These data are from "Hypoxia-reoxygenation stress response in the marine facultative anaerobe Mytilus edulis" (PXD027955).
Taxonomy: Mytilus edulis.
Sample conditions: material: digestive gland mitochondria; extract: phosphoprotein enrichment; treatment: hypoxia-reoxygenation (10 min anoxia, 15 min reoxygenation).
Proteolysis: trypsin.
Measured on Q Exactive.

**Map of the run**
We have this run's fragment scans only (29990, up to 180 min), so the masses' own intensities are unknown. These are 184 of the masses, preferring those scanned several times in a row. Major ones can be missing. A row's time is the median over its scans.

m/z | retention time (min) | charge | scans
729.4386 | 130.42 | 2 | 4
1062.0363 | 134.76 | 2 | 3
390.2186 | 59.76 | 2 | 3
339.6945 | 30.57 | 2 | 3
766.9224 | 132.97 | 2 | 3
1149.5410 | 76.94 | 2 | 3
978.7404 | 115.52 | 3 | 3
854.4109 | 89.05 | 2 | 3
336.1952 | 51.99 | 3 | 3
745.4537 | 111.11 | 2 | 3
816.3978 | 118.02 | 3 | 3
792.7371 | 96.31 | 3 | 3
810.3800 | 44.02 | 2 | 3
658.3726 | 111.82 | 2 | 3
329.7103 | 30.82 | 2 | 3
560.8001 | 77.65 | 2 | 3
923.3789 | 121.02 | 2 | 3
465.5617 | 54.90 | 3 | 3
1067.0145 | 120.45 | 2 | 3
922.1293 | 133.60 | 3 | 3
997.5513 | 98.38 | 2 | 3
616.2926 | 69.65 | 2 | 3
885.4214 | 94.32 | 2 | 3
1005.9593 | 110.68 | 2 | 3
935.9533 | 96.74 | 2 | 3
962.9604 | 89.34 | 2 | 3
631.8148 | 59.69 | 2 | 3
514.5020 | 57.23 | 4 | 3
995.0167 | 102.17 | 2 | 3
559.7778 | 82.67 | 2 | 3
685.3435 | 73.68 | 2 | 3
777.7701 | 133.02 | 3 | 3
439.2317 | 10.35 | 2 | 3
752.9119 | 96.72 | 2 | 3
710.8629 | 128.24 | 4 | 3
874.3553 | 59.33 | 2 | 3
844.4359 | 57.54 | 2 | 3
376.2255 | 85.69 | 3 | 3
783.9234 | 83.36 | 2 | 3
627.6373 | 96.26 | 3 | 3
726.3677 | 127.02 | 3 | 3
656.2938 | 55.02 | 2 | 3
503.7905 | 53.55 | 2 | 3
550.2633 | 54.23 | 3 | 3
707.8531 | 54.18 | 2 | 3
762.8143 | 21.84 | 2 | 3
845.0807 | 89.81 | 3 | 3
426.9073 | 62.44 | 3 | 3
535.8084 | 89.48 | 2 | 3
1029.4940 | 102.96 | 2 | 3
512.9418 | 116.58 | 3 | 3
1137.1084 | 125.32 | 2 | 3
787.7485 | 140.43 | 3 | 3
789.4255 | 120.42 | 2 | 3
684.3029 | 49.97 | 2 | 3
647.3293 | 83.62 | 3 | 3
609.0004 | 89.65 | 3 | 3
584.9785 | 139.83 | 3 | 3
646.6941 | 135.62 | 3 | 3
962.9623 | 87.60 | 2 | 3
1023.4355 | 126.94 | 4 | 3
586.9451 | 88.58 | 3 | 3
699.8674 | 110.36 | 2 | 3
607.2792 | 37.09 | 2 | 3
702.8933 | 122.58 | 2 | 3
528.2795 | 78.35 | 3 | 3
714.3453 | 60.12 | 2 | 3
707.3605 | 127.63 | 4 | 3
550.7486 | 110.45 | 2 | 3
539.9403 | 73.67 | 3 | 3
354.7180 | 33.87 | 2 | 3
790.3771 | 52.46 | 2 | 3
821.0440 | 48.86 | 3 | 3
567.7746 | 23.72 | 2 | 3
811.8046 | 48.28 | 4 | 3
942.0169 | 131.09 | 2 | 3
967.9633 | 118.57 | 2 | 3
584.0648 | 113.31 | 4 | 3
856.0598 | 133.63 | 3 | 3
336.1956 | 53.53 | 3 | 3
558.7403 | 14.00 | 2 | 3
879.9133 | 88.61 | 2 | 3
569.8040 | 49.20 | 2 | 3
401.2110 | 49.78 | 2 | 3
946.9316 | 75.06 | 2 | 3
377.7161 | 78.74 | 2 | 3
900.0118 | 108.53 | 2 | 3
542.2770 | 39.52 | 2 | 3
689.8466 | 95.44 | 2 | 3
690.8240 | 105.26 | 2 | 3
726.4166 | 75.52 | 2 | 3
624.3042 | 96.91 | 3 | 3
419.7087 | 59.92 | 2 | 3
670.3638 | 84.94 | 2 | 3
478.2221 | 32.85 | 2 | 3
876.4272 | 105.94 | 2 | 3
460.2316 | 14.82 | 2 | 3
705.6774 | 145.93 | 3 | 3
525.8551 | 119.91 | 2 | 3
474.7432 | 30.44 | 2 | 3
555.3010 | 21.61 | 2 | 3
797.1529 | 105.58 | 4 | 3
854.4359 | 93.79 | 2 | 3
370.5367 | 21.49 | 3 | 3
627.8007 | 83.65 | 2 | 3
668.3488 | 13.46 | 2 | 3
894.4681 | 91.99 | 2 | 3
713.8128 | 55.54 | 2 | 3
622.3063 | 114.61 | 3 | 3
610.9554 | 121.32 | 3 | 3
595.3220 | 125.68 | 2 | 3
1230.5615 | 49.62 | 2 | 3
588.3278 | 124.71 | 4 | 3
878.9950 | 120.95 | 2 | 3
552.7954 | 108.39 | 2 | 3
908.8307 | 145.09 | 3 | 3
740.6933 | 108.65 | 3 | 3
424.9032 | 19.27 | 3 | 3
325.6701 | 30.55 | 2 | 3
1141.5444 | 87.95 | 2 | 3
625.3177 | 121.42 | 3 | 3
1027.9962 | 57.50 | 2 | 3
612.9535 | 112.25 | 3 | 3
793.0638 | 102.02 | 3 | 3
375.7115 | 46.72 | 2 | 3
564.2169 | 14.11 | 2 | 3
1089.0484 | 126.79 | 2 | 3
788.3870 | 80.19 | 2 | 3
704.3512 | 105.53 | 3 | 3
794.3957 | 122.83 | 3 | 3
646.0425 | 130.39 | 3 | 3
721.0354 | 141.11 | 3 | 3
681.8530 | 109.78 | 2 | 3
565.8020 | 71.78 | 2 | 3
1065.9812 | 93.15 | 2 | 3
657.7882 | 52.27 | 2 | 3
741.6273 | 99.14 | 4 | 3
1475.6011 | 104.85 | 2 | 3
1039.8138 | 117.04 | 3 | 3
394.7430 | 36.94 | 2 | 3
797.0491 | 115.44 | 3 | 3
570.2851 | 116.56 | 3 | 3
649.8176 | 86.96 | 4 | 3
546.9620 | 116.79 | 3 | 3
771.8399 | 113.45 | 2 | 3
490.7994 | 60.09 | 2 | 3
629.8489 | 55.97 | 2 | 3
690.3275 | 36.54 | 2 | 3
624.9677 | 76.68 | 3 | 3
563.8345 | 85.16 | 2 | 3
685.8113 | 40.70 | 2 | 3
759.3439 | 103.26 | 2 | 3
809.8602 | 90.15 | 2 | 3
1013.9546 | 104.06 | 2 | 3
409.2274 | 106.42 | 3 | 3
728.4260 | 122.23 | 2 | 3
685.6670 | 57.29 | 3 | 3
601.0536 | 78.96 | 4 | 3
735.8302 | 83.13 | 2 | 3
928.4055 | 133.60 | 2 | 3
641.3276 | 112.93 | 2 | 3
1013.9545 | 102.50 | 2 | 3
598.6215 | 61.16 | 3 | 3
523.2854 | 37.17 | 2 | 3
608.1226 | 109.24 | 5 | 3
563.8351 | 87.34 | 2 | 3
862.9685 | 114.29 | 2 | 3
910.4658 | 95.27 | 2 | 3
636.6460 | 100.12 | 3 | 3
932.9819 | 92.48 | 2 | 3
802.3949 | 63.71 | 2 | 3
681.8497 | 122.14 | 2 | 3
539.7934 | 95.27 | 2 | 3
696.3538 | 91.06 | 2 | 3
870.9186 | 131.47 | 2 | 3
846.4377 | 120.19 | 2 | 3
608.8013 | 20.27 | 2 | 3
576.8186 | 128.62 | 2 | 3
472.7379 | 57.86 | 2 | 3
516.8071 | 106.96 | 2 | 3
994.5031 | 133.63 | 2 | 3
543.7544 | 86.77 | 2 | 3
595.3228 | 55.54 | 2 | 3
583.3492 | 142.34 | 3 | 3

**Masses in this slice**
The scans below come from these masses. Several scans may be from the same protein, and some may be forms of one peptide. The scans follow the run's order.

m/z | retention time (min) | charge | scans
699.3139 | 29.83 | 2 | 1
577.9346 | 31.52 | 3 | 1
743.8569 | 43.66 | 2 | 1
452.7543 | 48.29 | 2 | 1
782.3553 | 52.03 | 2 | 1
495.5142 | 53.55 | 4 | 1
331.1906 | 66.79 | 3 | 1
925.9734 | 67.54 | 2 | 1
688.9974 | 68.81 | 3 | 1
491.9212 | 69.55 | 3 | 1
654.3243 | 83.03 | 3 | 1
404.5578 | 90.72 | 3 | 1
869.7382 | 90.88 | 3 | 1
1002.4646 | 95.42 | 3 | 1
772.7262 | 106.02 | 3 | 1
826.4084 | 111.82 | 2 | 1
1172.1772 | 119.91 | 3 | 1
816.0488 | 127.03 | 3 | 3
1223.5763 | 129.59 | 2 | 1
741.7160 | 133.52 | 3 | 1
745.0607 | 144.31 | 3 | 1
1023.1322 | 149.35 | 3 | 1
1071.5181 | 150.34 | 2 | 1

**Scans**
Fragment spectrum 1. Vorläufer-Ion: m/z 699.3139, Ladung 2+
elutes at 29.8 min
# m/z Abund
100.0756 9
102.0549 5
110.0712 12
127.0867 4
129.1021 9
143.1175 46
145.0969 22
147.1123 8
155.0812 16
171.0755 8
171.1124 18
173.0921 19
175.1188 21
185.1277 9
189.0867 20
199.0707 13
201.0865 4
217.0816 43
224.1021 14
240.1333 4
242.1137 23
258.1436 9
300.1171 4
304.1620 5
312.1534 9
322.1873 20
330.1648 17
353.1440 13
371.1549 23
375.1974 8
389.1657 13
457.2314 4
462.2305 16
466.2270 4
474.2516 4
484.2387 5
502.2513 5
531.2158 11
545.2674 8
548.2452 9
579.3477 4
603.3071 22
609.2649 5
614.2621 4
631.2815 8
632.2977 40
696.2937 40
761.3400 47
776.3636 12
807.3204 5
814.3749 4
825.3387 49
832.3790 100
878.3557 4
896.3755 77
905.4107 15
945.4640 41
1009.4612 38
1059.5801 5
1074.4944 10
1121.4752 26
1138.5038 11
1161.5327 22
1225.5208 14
Peptide candidates:
#1 ATSELAESM[+15.9949]SAER [99%]
Peak annotations: {"y8-CH4SO": 832.3790, "y8": 896.3755, "y7": 825.3387, "y7-CH4SO": 761.3400, "y9-CH4SO": 945.4640, "y6-CH4SO": 632.2977, "y6": 696.2937, "y9": 1009.4612, "y10-NH3": 1121.4752, "b3-H2O": 242.1137, "b4-H2O": 371.1549, "y11-CH4SO": 1161.5327, "a2": 145.0969, "y1": 175.1188, "b2": 173.0921, "internal SEL": 330.1648, "y4": 462.2305, "b2-H2O": 155.0812, "b4": 389.1657, "y10": 1138.5038, "internal SEL-H2O": 312.1534, "y5-CH4SO": 545.2674, "y3": 375.1974, "E immonium": 102.0549, "y2": 304.1620, "b5-H2O": 484.2387, "b5": 502.2513, "y5": 609.2649, "a5": 474.2516}

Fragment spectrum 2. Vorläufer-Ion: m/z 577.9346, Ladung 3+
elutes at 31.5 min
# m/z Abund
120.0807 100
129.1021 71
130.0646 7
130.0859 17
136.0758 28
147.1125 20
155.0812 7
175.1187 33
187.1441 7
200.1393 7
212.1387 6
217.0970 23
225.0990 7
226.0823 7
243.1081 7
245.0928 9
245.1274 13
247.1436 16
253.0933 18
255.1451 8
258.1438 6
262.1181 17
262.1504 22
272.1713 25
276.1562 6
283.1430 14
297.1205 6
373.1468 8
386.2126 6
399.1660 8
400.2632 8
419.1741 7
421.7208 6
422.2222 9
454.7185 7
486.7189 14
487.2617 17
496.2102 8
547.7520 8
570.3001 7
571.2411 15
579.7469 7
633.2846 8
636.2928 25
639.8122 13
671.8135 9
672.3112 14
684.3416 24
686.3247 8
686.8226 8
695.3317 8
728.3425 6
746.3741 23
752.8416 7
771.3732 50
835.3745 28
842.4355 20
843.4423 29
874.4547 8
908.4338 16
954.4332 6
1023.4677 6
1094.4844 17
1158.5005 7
Peptide candidates:
#1 FNQALADHSNM[+15.9949]TNPR [99%]
Peak annotations: {"F immonium": 120.0807, "y7-CH4SO": 771.3732, "y1": 175.1187, "y7": 835.3745, "y11++": 636.2928, "y2": 272.1713, "y6-CH4SO": 684.3416, "y4": 487.2617, "b2": 262.1181, "y8-CH4SO": 908.4338, "y10-NH3++": 571.2411, "y12++ isotope": 672.3112, "y8++": 486.7189, "y12-CH4SO++": 639.8122, "b2-NH3": 245.0928, "y12++": 671.8135, "y2-NH3": 255.1451, "b3-NH3": 373.1468, "y10-CH4SO++": 547.7520, "y5-CH4SO": 570.3001, "y10++": 579.7469, "y8-CH4SO++": 454.7185, "y10": 1158.5005, "y3": 386.2126}

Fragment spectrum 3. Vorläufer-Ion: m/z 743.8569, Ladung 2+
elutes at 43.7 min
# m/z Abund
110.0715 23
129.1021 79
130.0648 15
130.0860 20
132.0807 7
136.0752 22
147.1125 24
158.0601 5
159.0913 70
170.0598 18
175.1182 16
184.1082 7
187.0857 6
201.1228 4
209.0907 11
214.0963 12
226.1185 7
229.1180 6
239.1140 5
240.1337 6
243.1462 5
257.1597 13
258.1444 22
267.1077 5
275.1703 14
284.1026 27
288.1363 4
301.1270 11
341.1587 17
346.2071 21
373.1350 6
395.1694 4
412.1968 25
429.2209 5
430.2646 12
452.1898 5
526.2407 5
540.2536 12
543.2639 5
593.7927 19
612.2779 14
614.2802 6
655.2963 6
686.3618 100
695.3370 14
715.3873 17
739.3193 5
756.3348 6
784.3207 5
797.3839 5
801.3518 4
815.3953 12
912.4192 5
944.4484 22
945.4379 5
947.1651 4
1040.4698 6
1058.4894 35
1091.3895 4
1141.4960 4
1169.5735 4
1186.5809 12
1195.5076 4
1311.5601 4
Peptide candidates:
#1 WNKNEEPGWAQK [99%]
Peak annotations: {"y6": 686.3618, "y1-H2O": 129.1021, "W immonium": 159.0913, "y9": 1058.4894, "b2-NH3": 284.1026, "b3-NH3": 412.1968, "y1": 147.1125, "y8": 944.4484, "y2-NH3": 258.1444, "y3": 346.2071, "y1-NH3": 130.0860, "y10++": 593.7927, "internal PGW": 341.1587, "y2": 275.1703, "y2-H2O": 257.1597, "internal PGWAQ": 540.2536, "y10": 1186.5809, "y7": 815.3953, "b2": 301.1270, "y9-H2O": 1040.4698, "internal NEE": 373.1350, "y7-H2O": 797.3839, "internal NK": 243.1462, "b6-NH3": 784.3207, "b4-NH3": 526.2407, "b3": 429.2209, "b4": 543.2639, "b6": 801.3518, "b10-NH3": 1195.5076, "y10-NH3": 1169.5735, "b9": 1141.4960}

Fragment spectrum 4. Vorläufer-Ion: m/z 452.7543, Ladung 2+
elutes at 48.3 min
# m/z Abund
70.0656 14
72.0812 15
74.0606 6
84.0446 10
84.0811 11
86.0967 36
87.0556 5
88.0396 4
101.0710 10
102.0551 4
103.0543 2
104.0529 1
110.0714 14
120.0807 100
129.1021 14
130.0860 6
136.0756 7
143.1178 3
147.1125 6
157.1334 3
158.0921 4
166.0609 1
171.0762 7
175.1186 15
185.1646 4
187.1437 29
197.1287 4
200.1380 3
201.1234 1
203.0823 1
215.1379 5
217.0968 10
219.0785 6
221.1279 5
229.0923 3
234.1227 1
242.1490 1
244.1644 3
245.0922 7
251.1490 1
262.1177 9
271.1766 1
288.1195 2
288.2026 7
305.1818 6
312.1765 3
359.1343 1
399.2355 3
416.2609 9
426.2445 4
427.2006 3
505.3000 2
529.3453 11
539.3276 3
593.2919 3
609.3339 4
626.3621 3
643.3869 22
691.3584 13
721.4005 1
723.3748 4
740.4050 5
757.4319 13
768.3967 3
Peptide candidates:
#1 FNNLQIR [99%]
Peak annotations: {"F immonium": 120.0807, "L/I immonium": 86.0967, "y5": 643.3869, "y1": 175.1186, "y6": 757.4319, "y4": 529.3453, "Q-NH3 immonium": 84.0446, "Q immonium": 101.0710, "b2": 262.1177, "y3": 416.2609, "b2-NH3": 245.0922, "y2": 288.2026, "y6-NH3": 740.4050, "N immonium": 87.0556, "y1-NH3": 158.0921, "y3-NH3": 399.2355, "y5-NH3": 626.3621, "internal NN": 229.0923, "y2-NH3": 271.1766, "a2": 234.1227, "b3-NH3": 359.1343, "internal LQ": 242.1490}

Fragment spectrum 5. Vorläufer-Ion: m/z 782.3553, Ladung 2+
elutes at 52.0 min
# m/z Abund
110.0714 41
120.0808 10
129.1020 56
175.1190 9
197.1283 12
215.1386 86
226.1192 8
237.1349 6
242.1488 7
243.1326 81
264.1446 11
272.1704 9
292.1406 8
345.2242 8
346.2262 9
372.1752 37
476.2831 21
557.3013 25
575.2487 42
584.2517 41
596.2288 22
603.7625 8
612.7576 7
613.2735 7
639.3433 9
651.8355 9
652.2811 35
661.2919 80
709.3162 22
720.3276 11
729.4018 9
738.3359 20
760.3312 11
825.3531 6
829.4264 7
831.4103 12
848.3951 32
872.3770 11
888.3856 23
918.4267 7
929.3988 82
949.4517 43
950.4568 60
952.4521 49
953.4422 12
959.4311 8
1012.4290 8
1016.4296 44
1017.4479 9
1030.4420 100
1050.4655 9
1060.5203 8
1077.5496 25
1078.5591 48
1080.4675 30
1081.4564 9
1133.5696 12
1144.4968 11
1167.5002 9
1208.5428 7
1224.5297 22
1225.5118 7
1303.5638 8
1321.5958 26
Peptide candidates:
#1 ELPGHTGYLSC[+71.0371]C[+57.0215]R [75%]
Peak annotations: {"y8": 1030.4420, "a2": 215.1386, "y7": 929.3988, "b2": 243.1326, "y11++": 661.2919, "b9-H2O": 950.4568, "y9-H2O++": 575.2487, "H immonium": 110.0714, "y9++": 584.2517, "y11-H2O++": 652.2811, "y11": 1321.5958, "y10": 1224.5297, "y5": 709.3162, "y4": 596.2288, "y6": 872.3770, "y1": 175.1190, "y9": 1167.5002, "y8-H2O": 1012.4290, "internal PGH": 292.1406, "y10-H2O++": 603.7625, "y11-H2O": 1303.5638, "internal PGHTGY": 613.2735, "y10++": 612.7576}

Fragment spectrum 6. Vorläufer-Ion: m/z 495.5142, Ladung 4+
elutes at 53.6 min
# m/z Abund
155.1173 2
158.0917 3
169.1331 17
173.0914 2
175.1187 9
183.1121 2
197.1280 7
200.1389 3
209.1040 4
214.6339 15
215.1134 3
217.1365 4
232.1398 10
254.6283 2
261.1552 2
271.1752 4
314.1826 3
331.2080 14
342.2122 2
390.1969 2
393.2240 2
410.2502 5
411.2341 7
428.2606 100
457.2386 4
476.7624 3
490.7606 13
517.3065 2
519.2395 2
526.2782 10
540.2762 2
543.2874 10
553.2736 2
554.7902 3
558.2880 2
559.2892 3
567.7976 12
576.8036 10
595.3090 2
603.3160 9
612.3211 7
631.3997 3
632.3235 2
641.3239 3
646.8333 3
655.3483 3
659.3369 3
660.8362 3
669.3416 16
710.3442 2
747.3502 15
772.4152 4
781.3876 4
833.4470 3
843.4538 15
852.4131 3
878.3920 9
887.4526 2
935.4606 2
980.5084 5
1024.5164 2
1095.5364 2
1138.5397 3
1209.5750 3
Peptide candidates:
#1 KAAADTTLAHATANVDPVGR [99%]
Peak annotations: {"y4": 428.2606, "internal PV-CO": 169.1331, "b14++": 669.3416, "y4++": 214.6339, "b9": 843.4538, "y3": 331.2080, "b10++": 490.7606, "b12-H2O++": 567.7976, "y5": 543.2874, "b11++": 526.2782, "b12++": 576.8036, "y2": 232.1398, "y1": 175.1187, "b13-H2O++": 603.3160, "y4-NH3": 411.2341, "internal PV": 197.1280, "b13++": 612.3211, "y4-H2O": 410.2502, "b10": 980.5084, "b3": 271.1752, "b8": 772.4152, "b5": 457.2386, "internal AH": 209.1040, "y1-NH3": 158.0917, "b7": 659.3369, "y3-NH3": 314.1826, "b2": 200.1389, "b7-H2O": 641.3239, "y2-NH3": 215.1134, "b2-NH3": 183.1121, "b4": 342.2122, "internal LAHA": 393.2240, "b6": 558.2880, "b6-H2O": 540.2762, "y12-H2O++": 595.3090, "internal AT": 173.0914}

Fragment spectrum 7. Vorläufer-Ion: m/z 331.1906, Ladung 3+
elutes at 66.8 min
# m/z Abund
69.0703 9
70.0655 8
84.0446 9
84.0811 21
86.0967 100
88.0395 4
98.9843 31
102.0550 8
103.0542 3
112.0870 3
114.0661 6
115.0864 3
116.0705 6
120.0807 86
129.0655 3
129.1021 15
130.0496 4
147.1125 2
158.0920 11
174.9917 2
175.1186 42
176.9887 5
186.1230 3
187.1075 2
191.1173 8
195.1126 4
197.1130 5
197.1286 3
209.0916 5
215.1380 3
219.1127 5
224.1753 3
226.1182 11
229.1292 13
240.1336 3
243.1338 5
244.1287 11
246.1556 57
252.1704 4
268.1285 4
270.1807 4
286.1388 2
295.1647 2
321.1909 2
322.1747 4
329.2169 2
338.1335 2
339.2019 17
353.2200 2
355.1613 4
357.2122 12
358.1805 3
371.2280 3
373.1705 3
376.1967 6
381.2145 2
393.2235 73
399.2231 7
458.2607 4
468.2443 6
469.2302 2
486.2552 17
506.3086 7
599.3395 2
Peptide candidates:
#1 DKLEIFAR [99%]
Peak annotations: {"L/I immonium": 86.0967, "F immonium": 120.0807, "y3": 393.2235, "y2": 246.1556, "y1": 175.1186, "K-NH3 immonium": 84.0811, "b4": 486.2552, "b3-H2O": 339.2019, "y2-NH3": 229.1292, "b3": 357.2122, "b2-H2O": 226.1182, "y1-NH3": 158.0920, "b2": 244.1287, "E-H2O immonium": 84.0446, "E immonium": 102.0550, "internal FA-CO": 191.1173, "y4": 506.3086, "y3-NH3": 376.1967, "b4-H2O": 468.2443, "internal FA": 219.1127, "y3++": 197.1130, "internal LE": 243.1338, "a4": 458.2607, "a1": 88.0395, "internal LE-CO": 215.1380, "R-NH3 immonium": 112.0870, "internal KLE": 371.2280, "a3": 329.2169, "b5": 599.3395, "b4-NH3": 469.2302, "internal KLE-H2O": 353.2200}

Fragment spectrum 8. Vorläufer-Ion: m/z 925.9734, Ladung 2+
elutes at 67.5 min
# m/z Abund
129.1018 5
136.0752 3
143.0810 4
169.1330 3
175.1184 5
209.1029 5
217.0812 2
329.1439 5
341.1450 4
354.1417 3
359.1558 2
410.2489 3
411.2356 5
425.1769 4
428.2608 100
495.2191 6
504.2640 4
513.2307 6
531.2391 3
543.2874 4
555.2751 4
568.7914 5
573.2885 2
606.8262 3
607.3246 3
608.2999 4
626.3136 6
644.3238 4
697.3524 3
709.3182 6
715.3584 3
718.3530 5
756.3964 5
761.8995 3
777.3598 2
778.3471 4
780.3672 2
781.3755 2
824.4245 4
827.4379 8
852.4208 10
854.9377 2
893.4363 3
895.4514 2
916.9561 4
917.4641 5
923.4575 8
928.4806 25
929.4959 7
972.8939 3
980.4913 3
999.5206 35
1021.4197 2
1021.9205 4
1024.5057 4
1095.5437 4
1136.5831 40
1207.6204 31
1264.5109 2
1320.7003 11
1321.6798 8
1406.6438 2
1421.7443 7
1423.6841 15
Relative to scan 6, the neutral mass is about 128.10 Da lighter. Recurring here: that scan's y1, y4 and y5. Moved by the same mass: scan 6's b3 to 143.0810 (b2 here), b5 to 329.1439 (b4 here), b7 to 531.2391 (b6 here), b8 to 644.3238 (b7 here), b9 to 715.3584 (b8 here).
Peptide candidates:
#1 AAADTTLAHATANVDPVGR [99%]
Peak annotations: {"y4": 428.2608, "y11": 1136.5831, "y10": 999.5206, "y12": 1207.6204, "y9": 928.4806, "b15": 1423.6841, "y13": 1320.7003, "b9": 852.4208, "b10": 923.4575, "y8": 827.4379, "y14": 1421.7443, "b7-H2O": 626.3136, "b6-H2O": 513.2307, "parent-NH3++": 917.4641, "b4": 329.1439, "y4-NH3": 411.2356, "y1": 175.1184, "internal AH": 209.1029, "y7": 756.3964, "y11++": 568.7914, "a9": 824.4245, "b7": 644.3238, "b12": 1095.5437, "b2": 143.0810, "b11": 1024.5057, "y5": 543.2874, "parent-H2O++": 916.9561, "y4-H2O": 410.2489, "b8": 715.3584, "b8-H2O": 697.3524, "y15++": 761.8995, "b6": 531.2391, "internal AADT": 359.1558, "b15-NH3": 1406.6438, "internal DT": 217.0812, "y17++": 854.9377}

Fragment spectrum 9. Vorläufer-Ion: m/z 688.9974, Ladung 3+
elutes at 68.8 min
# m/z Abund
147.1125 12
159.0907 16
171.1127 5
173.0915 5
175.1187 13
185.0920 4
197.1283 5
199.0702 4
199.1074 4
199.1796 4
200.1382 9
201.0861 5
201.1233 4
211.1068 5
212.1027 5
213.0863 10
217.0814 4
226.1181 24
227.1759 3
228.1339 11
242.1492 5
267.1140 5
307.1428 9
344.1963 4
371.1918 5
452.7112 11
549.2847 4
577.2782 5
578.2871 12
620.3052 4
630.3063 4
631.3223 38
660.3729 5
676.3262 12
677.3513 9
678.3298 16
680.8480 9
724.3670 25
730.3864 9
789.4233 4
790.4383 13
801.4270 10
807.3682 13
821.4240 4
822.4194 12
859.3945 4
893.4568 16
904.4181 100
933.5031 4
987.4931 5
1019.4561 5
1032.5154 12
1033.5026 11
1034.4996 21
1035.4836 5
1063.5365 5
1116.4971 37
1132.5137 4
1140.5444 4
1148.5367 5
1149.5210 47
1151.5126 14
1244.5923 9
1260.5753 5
Peptide candidates:
#1 KM[+15.9949]FSTLPQPDPEEC[+57.0215]TIR [99%]
Peak annotations: {"y7": 904.4181, "y9": 1116.4971, "b6": 724.3670, "y5": 678.3298, "y6": 807.3682, "y1": 175.1187, "y7++": 452.7112, "b6-CH4SO": 660.3729, "y8": 1019.4561, "b3++": 212.1027, "y4": 549.2847, "b7": 821.4240}

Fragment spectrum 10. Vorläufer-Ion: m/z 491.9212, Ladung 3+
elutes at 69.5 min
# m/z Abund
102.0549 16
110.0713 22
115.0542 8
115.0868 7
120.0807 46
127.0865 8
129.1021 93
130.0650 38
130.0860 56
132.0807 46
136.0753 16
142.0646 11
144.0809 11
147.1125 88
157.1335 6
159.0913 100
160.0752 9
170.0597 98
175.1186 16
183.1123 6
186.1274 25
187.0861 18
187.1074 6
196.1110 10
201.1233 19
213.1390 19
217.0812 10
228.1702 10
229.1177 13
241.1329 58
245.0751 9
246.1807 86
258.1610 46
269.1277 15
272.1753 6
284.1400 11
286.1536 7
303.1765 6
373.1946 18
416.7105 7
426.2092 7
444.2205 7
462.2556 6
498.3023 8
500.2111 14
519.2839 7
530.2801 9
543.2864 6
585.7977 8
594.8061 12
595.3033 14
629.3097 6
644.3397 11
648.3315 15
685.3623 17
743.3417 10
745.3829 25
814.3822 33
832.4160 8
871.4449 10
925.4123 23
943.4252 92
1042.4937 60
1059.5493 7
Peptide candidates:
#1 WVEASRPWTDVK [98%]
Peak annotations: {"W immonium": 159.0913, "y1-H2O": 129.1021, "y1": 147.1125, "y2": 246.1807, "y1-NH3": 130.0860, "a2": 258.1610, "y6": 745.3829, "y6++": 373.1946, "E immonium": 102.0549, "y5": 648.3315, "internal PWTD": 500.2111, "y10++ isotope": 595.3033, "y10++": 594.8061, "y11++": 644.3397, "y2-H2O": 228.1702, "y9++": 530.2801, "y10-H2O++": 585.7977, "b2": 286.1536, "y9": 1059.5493, "internal EASR": 444.2205, "y4": 462.2556}

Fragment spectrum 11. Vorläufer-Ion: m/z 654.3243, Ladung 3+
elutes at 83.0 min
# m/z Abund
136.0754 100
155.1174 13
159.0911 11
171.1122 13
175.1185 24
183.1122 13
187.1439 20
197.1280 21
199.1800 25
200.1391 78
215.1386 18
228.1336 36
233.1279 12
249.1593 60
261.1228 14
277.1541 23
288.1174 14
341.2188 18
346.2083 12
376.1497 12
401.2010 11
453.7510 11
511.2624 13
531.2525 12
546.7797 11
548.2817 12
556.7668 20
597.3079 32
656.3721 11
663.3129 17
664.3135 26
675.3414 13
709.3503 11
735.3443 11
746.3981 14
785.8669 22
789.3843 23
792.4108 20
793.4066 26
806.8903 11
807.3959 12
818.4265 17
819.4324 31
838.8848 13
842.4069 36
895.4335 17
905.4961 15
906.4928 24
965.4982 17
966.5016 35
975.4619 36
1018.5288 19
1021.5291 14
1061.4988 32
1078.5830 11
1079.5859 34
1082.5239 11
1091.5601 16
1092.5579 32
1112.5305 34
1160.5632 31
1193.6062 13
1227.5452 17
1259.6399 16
Peptide candidates:
#1 YLLTEIDHWNNEREK isolated at M+1 [99%]
Peak annotations: {"Y immonium": 136.0754, "a2": 249.1593, "y7": 975.4619, "y13++": 842.4069, "y8": 1112.5305, "b2": 277.1541, "y6": 789.3843, "y12++": 785.8669, "y8++": 556.7668, "y9": 1227.5452, "y5": 675.3414, "W immonium": 159.0911, "y11++": 735.3443}

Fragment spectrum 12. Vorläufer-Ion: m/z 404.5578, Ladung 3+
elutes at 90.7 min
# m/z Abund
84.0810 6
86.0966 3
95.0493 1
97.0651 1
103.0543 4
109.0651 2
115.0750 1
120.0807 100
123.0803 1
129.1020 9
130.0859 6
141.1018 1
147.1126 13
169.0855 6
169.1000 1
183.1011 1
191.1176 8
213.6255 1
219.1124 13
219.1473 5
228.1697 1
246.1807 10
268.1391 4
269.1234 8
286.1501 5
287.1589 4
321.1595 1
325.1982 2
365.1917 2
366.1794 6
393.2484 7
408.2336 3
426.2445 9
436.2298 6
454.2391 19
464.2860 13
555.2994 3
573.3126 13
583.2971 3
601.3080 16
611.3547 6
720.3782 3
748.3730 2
Peptide candidates:
#1 ERPAFFAFVK [99%]
Peak annotations: {"F immonium": 120.0807, "b4": 454.2391, "b5": 601.3080, "y4": 464.2860, "y1": 147.1126, "a5": 573.3126, "b4-NH3++": 219.1124, "y2": 246.1807, "a4": 426.2445, "y1-H2O": 129.1020, "b2-NH3": 269.1234, "y3": 393.2484, "y1-NH3": 130.0859, "b3-NH3": 366.1794, "K-NH3 immonium": 84.0810, "y5": 611.3547, "b4-H2O": 436.2298, "b2": 286.1501, "b2-H2O": 268.1391, "b5-H2O": 583.2971, "a6": 720.3782, "b3-H2O": 365.1917, "b6": 748.3730, "internal RPA": 325.1982, "y2-H2O": 228.1697, "b3-H2O++": 183.1011}

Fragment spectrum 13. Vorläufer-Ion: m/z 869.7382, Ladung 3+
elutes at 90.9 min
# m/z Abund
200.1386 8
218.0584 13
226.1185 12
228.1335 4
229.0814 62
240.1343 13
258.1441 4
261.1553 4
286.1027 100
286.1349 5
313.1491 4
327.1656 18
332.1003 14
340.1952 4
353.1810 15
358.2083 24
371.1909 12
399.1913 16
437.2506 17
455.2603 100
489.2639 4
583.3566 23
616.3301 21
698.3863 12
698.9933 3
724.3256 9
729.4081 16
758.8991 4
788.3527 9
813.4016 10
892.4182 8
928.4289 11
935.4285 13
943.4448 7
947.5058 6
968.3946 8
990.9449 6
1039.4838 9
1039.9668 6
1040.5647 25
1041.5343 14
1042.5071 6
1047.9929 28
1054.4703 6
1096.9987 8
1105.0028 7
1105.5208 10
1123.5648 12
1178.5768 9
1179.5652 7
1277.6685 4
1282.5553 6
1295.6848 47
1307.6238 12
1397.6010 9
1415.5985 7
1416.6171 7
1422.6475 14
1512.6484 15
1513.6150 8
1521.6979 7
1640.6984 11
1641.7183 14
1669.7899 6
Peptide candidates:
#1 [+42.0106]-ADGINPQSNFVDEHLDDDKPPGGK [99%]
Peak annotations: {"b3": 286.1027, "y5": 455.2603, "b2": 229.0814, "y19++": 1047.9929, "y4": 358.2083, "y6": 583.3566, "b4": 399.1913, "y13": 1422.6475, "y10": 1041.5343, "y17++": 935.4285, "y12": 1307.6238, "a4": 371.1909, "y7": 698.3863, "internal PQ": 226.1185, "y9": 928.4289, "y8": 813.4016, "y11": 1178.5768, "y19-NH3++": 1039.4838, "y20++": 1105.0028, "y14": 1521.6979, "y18-NH3++": 990.9449, "b12-H2O": 1282.5553, "y3": 261.1553, "y5++": 228.1335, "internal PQS": 313.1491, "y4-H2O": 340.1952}

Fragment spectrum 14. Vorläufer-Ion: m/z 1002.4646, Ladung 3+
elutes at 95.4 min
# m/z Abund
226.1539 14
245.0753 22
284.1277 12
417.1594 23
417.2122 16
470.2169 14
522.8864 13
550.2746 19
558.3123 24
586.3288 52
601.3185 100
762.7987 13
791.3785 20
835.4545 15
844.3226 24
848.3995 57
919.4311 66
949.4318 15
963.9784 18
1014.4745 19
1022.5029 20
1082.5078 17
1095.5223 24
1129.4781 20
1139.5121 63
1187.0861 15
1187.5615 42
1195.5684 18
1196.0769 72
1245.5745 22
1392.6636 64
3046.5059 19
Peptide candidates:
#1 GATLQIDAPSTQN[+0.9840]GEEPGVGYAGPGSNFNR [55%]
Peak annotations: {"y9": 919.4311, "y14": 1392.6636, "y11": 1139.5121, "y8": 848.3995, "y7": 791.3785, "y4": 550.2746, "y10": 1082.5078}

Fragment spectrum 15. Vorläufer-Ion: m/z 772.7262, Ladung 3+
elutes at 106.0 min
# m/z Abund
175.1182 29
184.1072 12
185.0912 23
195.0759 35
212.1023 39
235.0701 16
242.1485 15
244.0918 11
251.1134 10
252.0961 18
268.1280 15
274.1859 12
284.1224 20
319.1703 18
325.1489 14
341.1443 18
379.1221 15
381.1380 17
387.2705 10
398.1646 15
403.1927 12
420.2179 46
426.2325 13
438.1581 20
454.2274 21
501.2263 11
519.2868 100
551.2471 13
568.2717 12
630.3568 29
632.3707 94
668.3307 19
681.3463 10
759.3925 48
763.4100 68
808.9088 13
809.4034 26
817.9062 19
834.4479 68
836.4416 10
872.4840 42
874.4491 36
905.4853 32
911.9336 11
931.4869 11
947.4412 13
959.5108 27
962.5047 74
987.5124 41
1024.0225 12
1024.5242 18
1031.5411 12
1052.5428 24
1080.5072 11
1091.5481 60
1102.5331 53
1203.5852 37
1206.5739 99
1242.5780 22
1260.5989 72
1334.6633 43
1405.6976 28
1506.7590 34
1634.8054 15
Peptide candidates:
#1 NPGEGIIQTAKDEGAAMIVTGSR isolated at M+1 [99%]
Peak annotations: {"y5": 519.2868, "y12": 1206.5739, "y6": 632.3707, "y10": 962.5047, "y8": 834.4479, "y7": 763.4100, "y11": 1091.5481, "y4": 420.2179, "y13": 1334.6633, "b2": 212.1023, "y17++": 874.4491, "b2-NH3": 195.0759, "y15": 1506.7590, "y9": 905.4853, "y1": 175.1182, "y14": 1405.6976, "y19++": 959.5108, "b8": 809.4034, "y21++": 1052.5428, "internal PGEGI": 454.2274, "b5-NH3": 438.1581, "internal PGE": 284.1224, "b13-H2O++": 668.3307, "y16++": 817.9062, "b3-NH3": 252.0961, "y3": 319.1703, "internal PGEG": 341.1443, "y20++ isotope": 1024.5242, "b4-NH3": 381.1380, "b4": 398.1646, "internal IQ": 242.1485, "y16": 1634.8054, "y16-H2O++": 808.9088, "b6-NH3": 551.2471, "a2": 184.1072, "y4-NH3": 403.1927, "b6": 568.2717, "y20++": 1024.0225, "internal GEG": 244.0918, "b3-H2O": 251.1134, "b7": 681.3463}

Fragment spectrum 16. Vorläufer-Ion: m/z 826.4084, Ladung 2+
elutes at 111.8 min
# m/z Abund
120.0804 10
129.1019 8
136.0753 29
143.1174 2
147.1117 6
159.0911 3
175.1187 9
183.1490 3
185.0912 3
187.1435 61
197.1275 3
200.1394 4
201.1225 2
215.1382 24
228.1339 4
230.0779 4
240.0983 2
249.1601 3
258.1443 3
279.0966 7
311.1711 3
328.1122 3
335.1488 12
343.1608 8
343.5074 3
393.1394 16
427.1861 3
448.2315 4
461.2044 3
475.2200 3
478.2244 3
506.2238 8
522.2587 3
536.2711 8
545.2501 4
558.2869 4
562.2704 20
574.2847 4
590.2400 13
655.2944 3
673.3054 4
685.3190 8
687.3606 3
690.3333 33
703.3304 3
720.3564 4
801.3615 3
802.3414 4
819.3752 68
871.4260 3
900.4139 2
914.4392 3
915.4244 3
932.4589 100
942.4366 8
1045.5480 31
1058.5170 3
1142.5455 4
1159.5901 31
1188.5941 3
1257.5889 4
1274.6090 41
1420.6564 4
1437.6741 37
Peptide candidates:
#1 TLYDNLLEQNLC[+57.0215]R [99%]
Peak annotations: {"y7": 932.4589, "y6": 819.3752, "a2": 187.1435, "y10": 1274.6090, "y11": 1437.6741, "y5": 690.3333, "y9": 1159.5901, "y8": 1045.5480, "Y immonium": 136.0753, "b2": 215.1382, "y4": 562.2704, "internal YDN": 393.1394, "b5-NH3": 590.2400, "y2": 335.1488, "y1": 175.1187, "internal LYDN": 506.2238, "internal DNL": 343.1608, "internal YD": 279.0966, "internal NL-CO": 200.1394, "y6-NH3": 802.3414, "y10-NH3": 1257.5889, "b6": 720.3564, "y5-NH3": 673.3054, "y4-NH3": 545.2501, "y11-NH3": 1420.6564, "internal NL": 228.1339, "y3": 448.2315, "internal DN": 230.0779, "y6-H2O": 801.3615, "b2-H2O": 197.1275, "b6-NH3": 703.3304, "b4-H2O": 475.2200, "y7-H2O": 914.4392, "y7-NH3": 915.4244}

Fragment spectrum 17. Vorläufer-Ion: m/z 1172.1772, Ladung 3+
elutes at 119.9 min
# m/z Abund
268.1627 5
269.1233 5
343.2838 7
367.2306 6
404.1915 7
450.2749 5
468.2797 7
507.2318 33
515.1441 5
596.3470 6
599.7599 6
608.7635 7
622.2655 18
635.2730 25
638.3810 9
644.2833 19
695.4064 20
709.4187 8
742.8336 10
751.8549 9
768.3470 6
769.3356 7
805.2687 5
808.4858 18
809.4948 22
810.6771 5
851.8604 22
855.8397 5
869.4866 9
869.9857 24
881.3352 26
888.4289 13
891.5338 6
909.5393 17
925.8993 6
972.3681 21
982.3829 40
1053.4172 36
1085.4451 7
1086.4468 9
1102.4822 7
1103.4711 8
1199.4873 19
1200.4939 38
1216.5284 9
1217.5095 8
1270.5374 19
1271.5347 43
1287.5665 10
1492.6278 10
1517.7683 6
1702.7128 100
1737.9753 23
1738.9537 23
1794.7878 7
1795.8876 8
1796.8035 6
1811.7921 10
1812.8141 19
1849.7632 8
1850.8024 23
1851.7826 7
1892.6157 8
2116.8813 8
Peptide candidates:
#1 QTFSGHESDINAITYFPNGYAFATGSDDATC[+57.0215]R isolated at M+1 [60%]
Peak annotations: {"y16": 1702.7128, "y12": 1271.5347, "y9": 982.3829, "y11": 1200.4939, "y10": 1053.4172, "y4": 507.2318, "y8": 881.3352, "b12-H2O++": 635.2730, "y16++": 851.8604, "b9-NH3": 972.3681, "b12++": 644.2833, "b12-NH3": 1270.5374, "b11-NH3": 1199.4873, "y5": 622.2655, "b14-NH3++": 742.8336, "b12": 1287.5665, "b16": 1811.7921, "b11": 1216.5284, "b10-NH3 isotope": 1086.4468, "y17": 1849.7632, "b16-NH3": 1794.7878, "b11++": 608.7635, "b10-NH3": 1085.4451, "b7-H2O": 769.3356, "b10": 1102.4822, "b11-H2O++": 599.7599, "internal PNG": 269.1233}

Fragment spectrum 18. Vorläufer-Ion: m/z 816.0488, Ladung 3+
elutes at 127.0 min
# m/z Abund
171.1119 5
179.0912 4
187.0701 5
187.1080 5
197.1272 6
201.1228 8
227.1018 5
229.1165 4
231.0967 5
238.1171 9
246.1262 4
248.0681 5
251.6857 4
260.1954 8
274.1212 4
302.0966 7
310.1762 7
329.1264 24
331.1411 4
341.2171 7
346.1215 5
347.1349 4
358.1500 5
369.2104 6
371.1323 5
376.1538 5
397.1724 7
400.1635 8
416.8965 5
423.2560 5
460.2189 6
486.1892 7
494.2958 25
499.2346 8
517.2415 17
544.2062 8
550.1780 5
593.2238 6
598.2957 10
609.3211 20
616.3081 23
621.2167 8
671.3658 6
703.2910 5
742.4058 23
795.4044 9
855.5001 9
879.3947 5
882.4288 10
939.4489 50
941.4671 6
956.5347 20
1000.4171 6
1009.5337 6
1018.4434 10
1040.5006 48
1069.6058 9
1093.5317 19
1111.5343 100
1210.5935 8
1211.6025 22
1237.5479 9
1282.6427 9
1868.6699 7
Peptide candidates:
#1 VSC[+57.0215]LGVTEDGM[+15.9949]AVATGSWDSFLK [99%]
Peak annotations: {"y10": 1111.5343, "y8": 939.4489, "y9": 1040.5006, "y4": 494.2958, "b3-H2O": 329.1264, "b6": 616.3081, "y5": 609.3211, "y10-H2O": 1093.5317, "b5": 517.2415, "b10": 1018.4434, "b6-H2O": 598.2957, "y7": 882.4288, "y6": 795.4044, "b5-H2O": 499.2346, "y11": 1210.5935, "y2": 260.1954, "internal VT": 201.1228, "internal EDG": 302.0966, "b4": 460.2189, "internal TED": 346.1215, "b2": 187.1080, "internal LG": 171.1119, "internal TE": 231.0967, "internal SC[+57.0215]": 248.0681, "internal C[+57.0215]LG": 331.1411, "internal C[+57.0215]L-CO": 246.1262, "b3": 347.1349, "internal C[+57.0215]L": 274.1212}

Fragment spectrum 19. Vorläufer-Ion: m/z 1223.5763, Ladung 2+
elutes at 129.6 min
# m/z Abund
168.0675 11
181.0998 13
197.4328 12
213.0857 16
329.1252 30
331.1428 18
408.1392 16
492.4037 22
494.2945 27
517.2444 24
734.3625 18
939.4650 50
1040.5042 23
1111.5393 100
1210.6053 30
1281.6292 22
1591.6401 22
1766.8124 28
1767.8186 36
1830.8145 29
Same neutral mass as scan 18, in a different charge state, but 3 min later. Recurring here: that scan's b5, y4, y8, y9, y10 and y11.
Peptide candidates:
#1 VSC[+57.0215]LGVTEDGM[+15.9949]AVATGSWDSFLK [90%]
Peak annotations: {"y10": 1111.5393, "y8": 939.4650, "y17-CH4SO isotope": 1767.8186, "y11": 1210.6053, "b3-H2O": 329.1252, "y17": 1830.8145, "y17-CH4SO": 1766.8124, "y4": 494.2945, "b5": 517.2444, "y9": 1040.5042, "y12": 1281.6292, "internal C[+57.0215]LG": 331.1428}

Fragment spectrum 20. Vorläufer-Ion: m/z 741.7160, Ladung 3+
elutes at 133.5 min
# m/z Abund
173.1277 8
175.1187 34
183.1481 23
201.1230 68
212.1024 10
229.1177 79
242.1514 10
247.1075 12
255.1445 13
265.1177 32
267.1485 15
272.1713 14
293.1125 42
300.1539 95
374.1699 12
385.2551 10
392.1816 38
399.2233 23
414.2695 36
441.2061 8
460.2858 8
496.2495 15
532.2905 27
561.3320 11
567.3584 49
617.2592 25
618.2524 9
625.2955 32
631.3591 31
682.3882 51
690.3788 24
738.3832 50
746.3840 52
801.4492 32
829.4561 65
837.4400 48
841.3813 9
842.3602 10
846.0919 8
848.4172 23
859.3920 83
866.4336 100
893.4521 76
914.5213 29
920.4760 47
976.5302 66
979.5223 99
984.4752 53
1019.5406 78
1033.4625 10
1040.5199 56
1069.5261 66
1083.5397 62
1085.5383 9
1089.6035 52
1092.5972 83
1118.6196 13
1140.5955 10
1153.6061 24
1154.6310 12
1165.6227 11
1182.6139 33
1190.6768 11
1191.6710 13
Peptide candidates:
#1 KNPNFEEPILFFDVM[+15.9949]LPR isolated at M+1 [99%]
Peak annotations: {"b7": 859.3920, "y7": 893.4521, "y8-CH4SO": 976.5302, "b9": 1069.5261, "y7-CH4SO": 829.4561, "y8": 1040.5199, "y6": 746.3840, "y9-CH4SO": 1089.6035, "y6-CH4SO": 682.3882, "y12-NH3++": 738.3832, "y5-CH4SO": 567.3584, "y1": 175.1187, "b10": 1182.6139, "y5": 631.3591, "y4": 532.2905, "internal PNFEE": 617.2592, "y9": 1153.6061, "y2": 272.1713, "y2-NH3": 255.1445, "b7-NH3": 842.3602, "y3": 385.2551, "b7-H2O": 841.3813}

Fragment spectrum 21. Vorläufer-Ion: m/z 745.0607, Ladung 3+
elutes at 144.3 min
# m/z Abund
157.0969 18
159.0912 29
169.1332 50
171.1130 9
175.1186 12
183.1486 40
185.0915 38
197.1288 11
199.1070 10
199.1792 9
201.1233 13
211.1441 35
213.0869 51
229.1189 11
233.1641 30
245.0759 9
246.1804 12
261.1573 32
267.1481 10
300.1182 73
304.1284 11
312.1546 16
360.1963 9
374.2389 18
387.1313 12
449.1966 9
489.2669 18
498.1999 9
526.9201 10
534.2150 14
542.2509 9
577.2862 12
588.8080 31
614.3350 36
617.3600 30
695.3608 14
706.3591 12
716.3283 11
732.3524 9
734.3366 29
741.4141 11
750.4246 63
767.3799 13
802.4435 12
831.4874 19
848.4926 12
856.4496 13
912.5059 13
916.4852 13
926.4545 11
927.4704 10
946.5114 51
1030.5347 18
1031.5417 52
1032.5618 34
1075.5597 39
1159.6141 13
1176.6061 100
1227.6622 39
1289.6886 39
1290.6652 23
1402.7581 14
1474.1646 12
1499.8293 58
Peptide candidates:
#1 SPDFSSLPLITEDTIKDLGGK [99%]
Peak annotations: {"y11": 1176.6061, "b3": 300.1182, "y14++": 750.4246, "y14": 1499.8293, "y9": 946.5114, "internal PD": 213.0869, "internal LP-CO": 183.1486, "y12": 1289.6886, "y10": 1075.5597, "b2": 185.0915, "internal LP": 211.1441, "y3": 261.1573, "y11++": 588.8080, "y6": 617.3600, "b7": 734.3366, "y8": 831.4874, "a2": 157.0969, "y4": 374.2389, "y5": 489.2669, "y13": 1402.7581, "b5": 534.2150, "internal SL": 201.1233, "y14-H2O++": 741.4141, "b9-H2O": 926.4545, "internal DL": 229.1189, "b7-H2O": 716.3283, "internal ED": 245.0759, "internal LG": 171.1130}

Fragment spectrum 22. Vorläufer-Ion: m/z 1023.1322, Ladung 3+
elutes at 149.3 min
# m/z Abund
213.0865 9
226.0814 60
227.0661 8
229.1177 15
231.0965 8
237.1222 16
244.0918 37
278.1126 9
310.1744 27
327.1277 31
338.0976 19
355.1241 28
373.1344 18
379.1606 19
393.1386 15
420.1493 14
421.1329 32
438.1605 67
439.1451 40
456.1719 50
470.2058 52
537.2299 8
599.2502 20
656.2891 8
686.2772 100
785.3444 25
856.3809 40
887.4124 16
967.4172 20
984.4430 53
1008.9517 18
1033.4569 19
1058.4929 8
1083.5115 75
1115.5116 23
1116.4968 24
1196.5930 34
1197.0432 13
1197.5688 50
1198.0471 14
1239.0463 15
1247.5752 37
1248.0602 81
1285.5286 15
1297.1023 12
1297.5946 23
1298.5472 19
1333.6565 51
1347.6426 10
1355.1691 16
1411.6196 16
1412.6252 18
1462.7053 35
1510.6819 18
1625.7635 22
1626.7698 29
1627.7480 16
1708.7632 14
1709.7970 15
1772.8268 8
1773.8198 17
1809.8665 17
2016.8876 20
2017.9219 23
Peptide candidates:
#1 ENETVTYNVDEFYEHLVQAVSEC[+57.0215]YK isolated at M+1 [99%]
Peak annotations: {"y5": 686.2772, "y9": 1083.5115, "b2-H2O": 226.0814, "y8": 984.4430, "y3": 470.2058, "y11": 1333.6565, "b4-H2O": 456.1719, "y7": 856.3809, "b2": 244.0918, "y20++": 1247.5752, "y12": 1462.7053, "y10": 1196.5930, "y13 isotope": 1626.7698, "b3-H2O": 355.1241, "y2": 310.1744, "y6": 785.3444, "y18++": 1115.5116, "y21++ isotope": 1297.5946, "y13": 1625.7635, "y8-NH3": 967.4172, "y4": 599.2502, "y16": 2016.8876, "b9-NH3": 1033.4569, "internal TYN": 379.1606, "b3": 373.1344, "y16++": 1008.9517, "y14 isotope": 1773.8198, "y20-NH3++": 1239.0463, "y19++": 1197.0432, "y21++": 1297.1023, "y22++": 1347.6426, "internal YN": 278.1126, "internal ET-H2O": 213.0865, "b2-NH3": 227.0661, "internal ET": 231.0965, "y14": 1772.8268, "b6-H2O": 656.2891, "y17++": 1058.4929}

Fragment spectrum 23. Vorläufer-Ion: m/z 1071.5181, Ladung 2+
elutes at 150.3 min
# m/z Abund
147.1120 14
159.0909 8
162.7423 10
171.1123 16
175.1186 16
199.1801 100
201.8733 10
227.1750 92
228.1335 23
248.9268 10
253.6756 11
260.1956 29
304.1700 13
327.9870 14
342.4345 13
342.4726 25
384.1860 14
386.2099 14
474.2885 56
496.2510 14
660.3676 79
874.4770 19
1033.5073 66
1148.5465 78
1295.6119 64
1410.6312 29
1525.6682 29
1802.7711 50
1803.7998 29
Peptide candidates:
#1 LLLGGYDDFN[+0.9840]C[+57.0215]NVWDVLK [90%]
#2 LLLGGYDDFNC[+57.0215]N[+0.9840]VWDVLK [5%]
The doubt is over which residue is modified.
Peak annotations for the first candidate: {"a2": 199.1801, "b2": 227.1750, "y5": 660.3676, "y9": 1148.5465, "y8": 1033.5073, "y10": 1295.6119, "y4": 474.2885, "y15": 1802.7711, "y12": 1525.6682, "y11": 1410.6312, "y2": 260.1956, "internal LGG": 228.1335, "internal LG": 171.1123, "y1": 147.1120, "W immonium": 159.0909}

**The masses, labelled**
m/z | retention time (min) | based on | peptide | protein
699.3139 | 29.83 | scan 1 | ATSELAESM[+15.9949]SAER | UspA domain-containing protein (A0A8S3QZ01)
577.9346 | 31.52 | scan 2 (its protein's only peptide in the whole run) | FNQALADHSNM[+15.9949]TNPR | SRPR (A0A8S3TVZ5) (rests on one peptide)
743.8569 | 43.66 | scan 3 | WNKNEEPGWAQK | HSac2 domain-containing protein (A0A8S3V2Y4)
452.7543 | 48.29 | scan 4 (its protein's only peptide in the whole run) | FNNLQIR | Transmembrane protein 53 (A0A8S3Q077) (rests on one peptide)
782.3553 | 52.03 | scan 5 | ELPGHTGYLSC[+71.0371]C[+57.0215]R (uncertain) | Guanine nucleotide-binding protein subunit beta (A0A8S3TNI9), if the peptide is right
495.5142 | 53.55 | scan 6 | KAAADTTLAHATANVDPVGR | Guanine nucleotide-binding protein subunit beta (A0A8S3TNI9)
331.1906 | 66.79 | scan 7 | DKLEIFAR | UspA domain-containing protein (A0A8S3QZ01)
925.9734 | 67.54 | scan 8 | AAADTTLAHATANVDPVGR | Guanine nucleotide-binding protein subunit beta (A0A8S3TNI9)
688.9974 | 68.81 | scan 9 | KM[+15.9949]FSTLPQPDPEEC[+57.0215]TIR | MYOF (A0A8S3QE80)
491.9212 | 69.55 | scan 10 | WVEASRPWTDVK | MYOF (A0A8S3QE80)
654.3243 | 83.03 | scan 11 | YLLTEIDHWNNEREK isolated at M+1 | a variant or close relative of HSac2 domain-containing protein (A0A8S3V2Y4)
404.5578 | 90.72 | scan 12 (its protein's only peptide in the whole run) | ERPAFFAFVK | C1QL (A0A8S3T1T3) (rests on one peptide)
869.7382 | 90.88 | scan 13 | [+42.0106]-ADGINPQSNFVDEHLDDDKPPGGK | HSac2 domain-containing protein (A0A8S3V2Y4)
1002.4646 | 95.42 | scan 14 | GATLQIDAPSTQN[+0.9840]GEEPGVGYAGPGSNFNR (uncertain) | HSac2 domain-containing protein (A0A8S3V2Y4), if the peptide is right
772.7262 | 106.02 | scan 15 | NPGEGIIQTAKDEGAAMIVTGSR isolated at M+1 | UspA domain-containing protein (A0A8S3QZ01)
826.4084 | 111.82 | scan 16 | TLYDNLLEQNLC[+57.0215]R | PSMD11 (A0A8S3U5Z8)
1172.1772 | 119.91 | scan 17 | QTFSGHESDINAITYFPNGYAFATGSDDATC[+57.0215]R isolated at M+1 (uncertain) | Guanine nucleotide-binding protein subunit beta (A0A8S3TNI9), if the peptide is right
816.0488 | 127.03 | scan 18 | VSC[+57.0215]LGVTEDGM[+15.9949]AVATGSWDSFLK | Guanine nucleotide-binding protein subunit beta (A0A8S3TNI9)
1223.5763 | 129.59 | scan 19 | VSC[+57.0215]LGVTEDGM[+15.9949]AVATGSWDSFLK | Guanine nucleotide-binding protein subunit beta (A0A8S3TNI9)
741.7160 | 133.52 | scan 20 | KNPNFEEPILFFDVM[+15.9949]LPR isolated at M+1 | MYOF (A0A8S3QE80)
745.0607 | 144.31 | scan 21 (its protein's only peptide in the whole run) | SPDFSSLPLITEDTIKDLGGK | Glutamine amidotransferase-like class 1 domain-containing protein 1 (A0A8S3VB07) (rests on one peptide)
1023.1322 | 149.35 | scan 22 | ENETVTYNVDEFYEHLVQAVSEC[+57.0215]YK isolated at M+1 | HSac2 domain-containing protein (A0A8S3V2Y4)
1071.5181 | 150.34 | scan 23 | LLLGGYDDFN[+0.9840]C[+57.0215]NVWDVLK (site uncertain) | Guanine nucleotide-binding protein subunit beta (A0A8S3TNI9)

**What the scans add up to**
- Scans 1, 7 and 15: 3 peptides of UspA domain-containing protein (MEDL_14595, A0A8S3QZ01). These scans cover residues 70-82, 87-94 and 112-134 of its 166 residues.
- Scans 3, 11, 13 and 22: 4 peptides of HSac2 domain-containing protein (MEDL_62383, A0A8S3V2Y4) or of its close relatives. Scan 14 may belong here too.
- Scans 6, 8, 18, 19 and 23: 4 peptides of Guanine nucleotide-binding protein subunit beta (MEDL_43273, A0A8S3TNI9). These scans cover residues 36-55, 297-314 and 328-350 of its 353 residues. Scans 5 and 17 may belong here too.
- Scans 9, 10 and 20: 3 peptides of MYOF (MEDL_10205, A0A8S3QE80). These scans cover residues 915-926, 1276-1293 and 1497-1513 of its 2019 residues.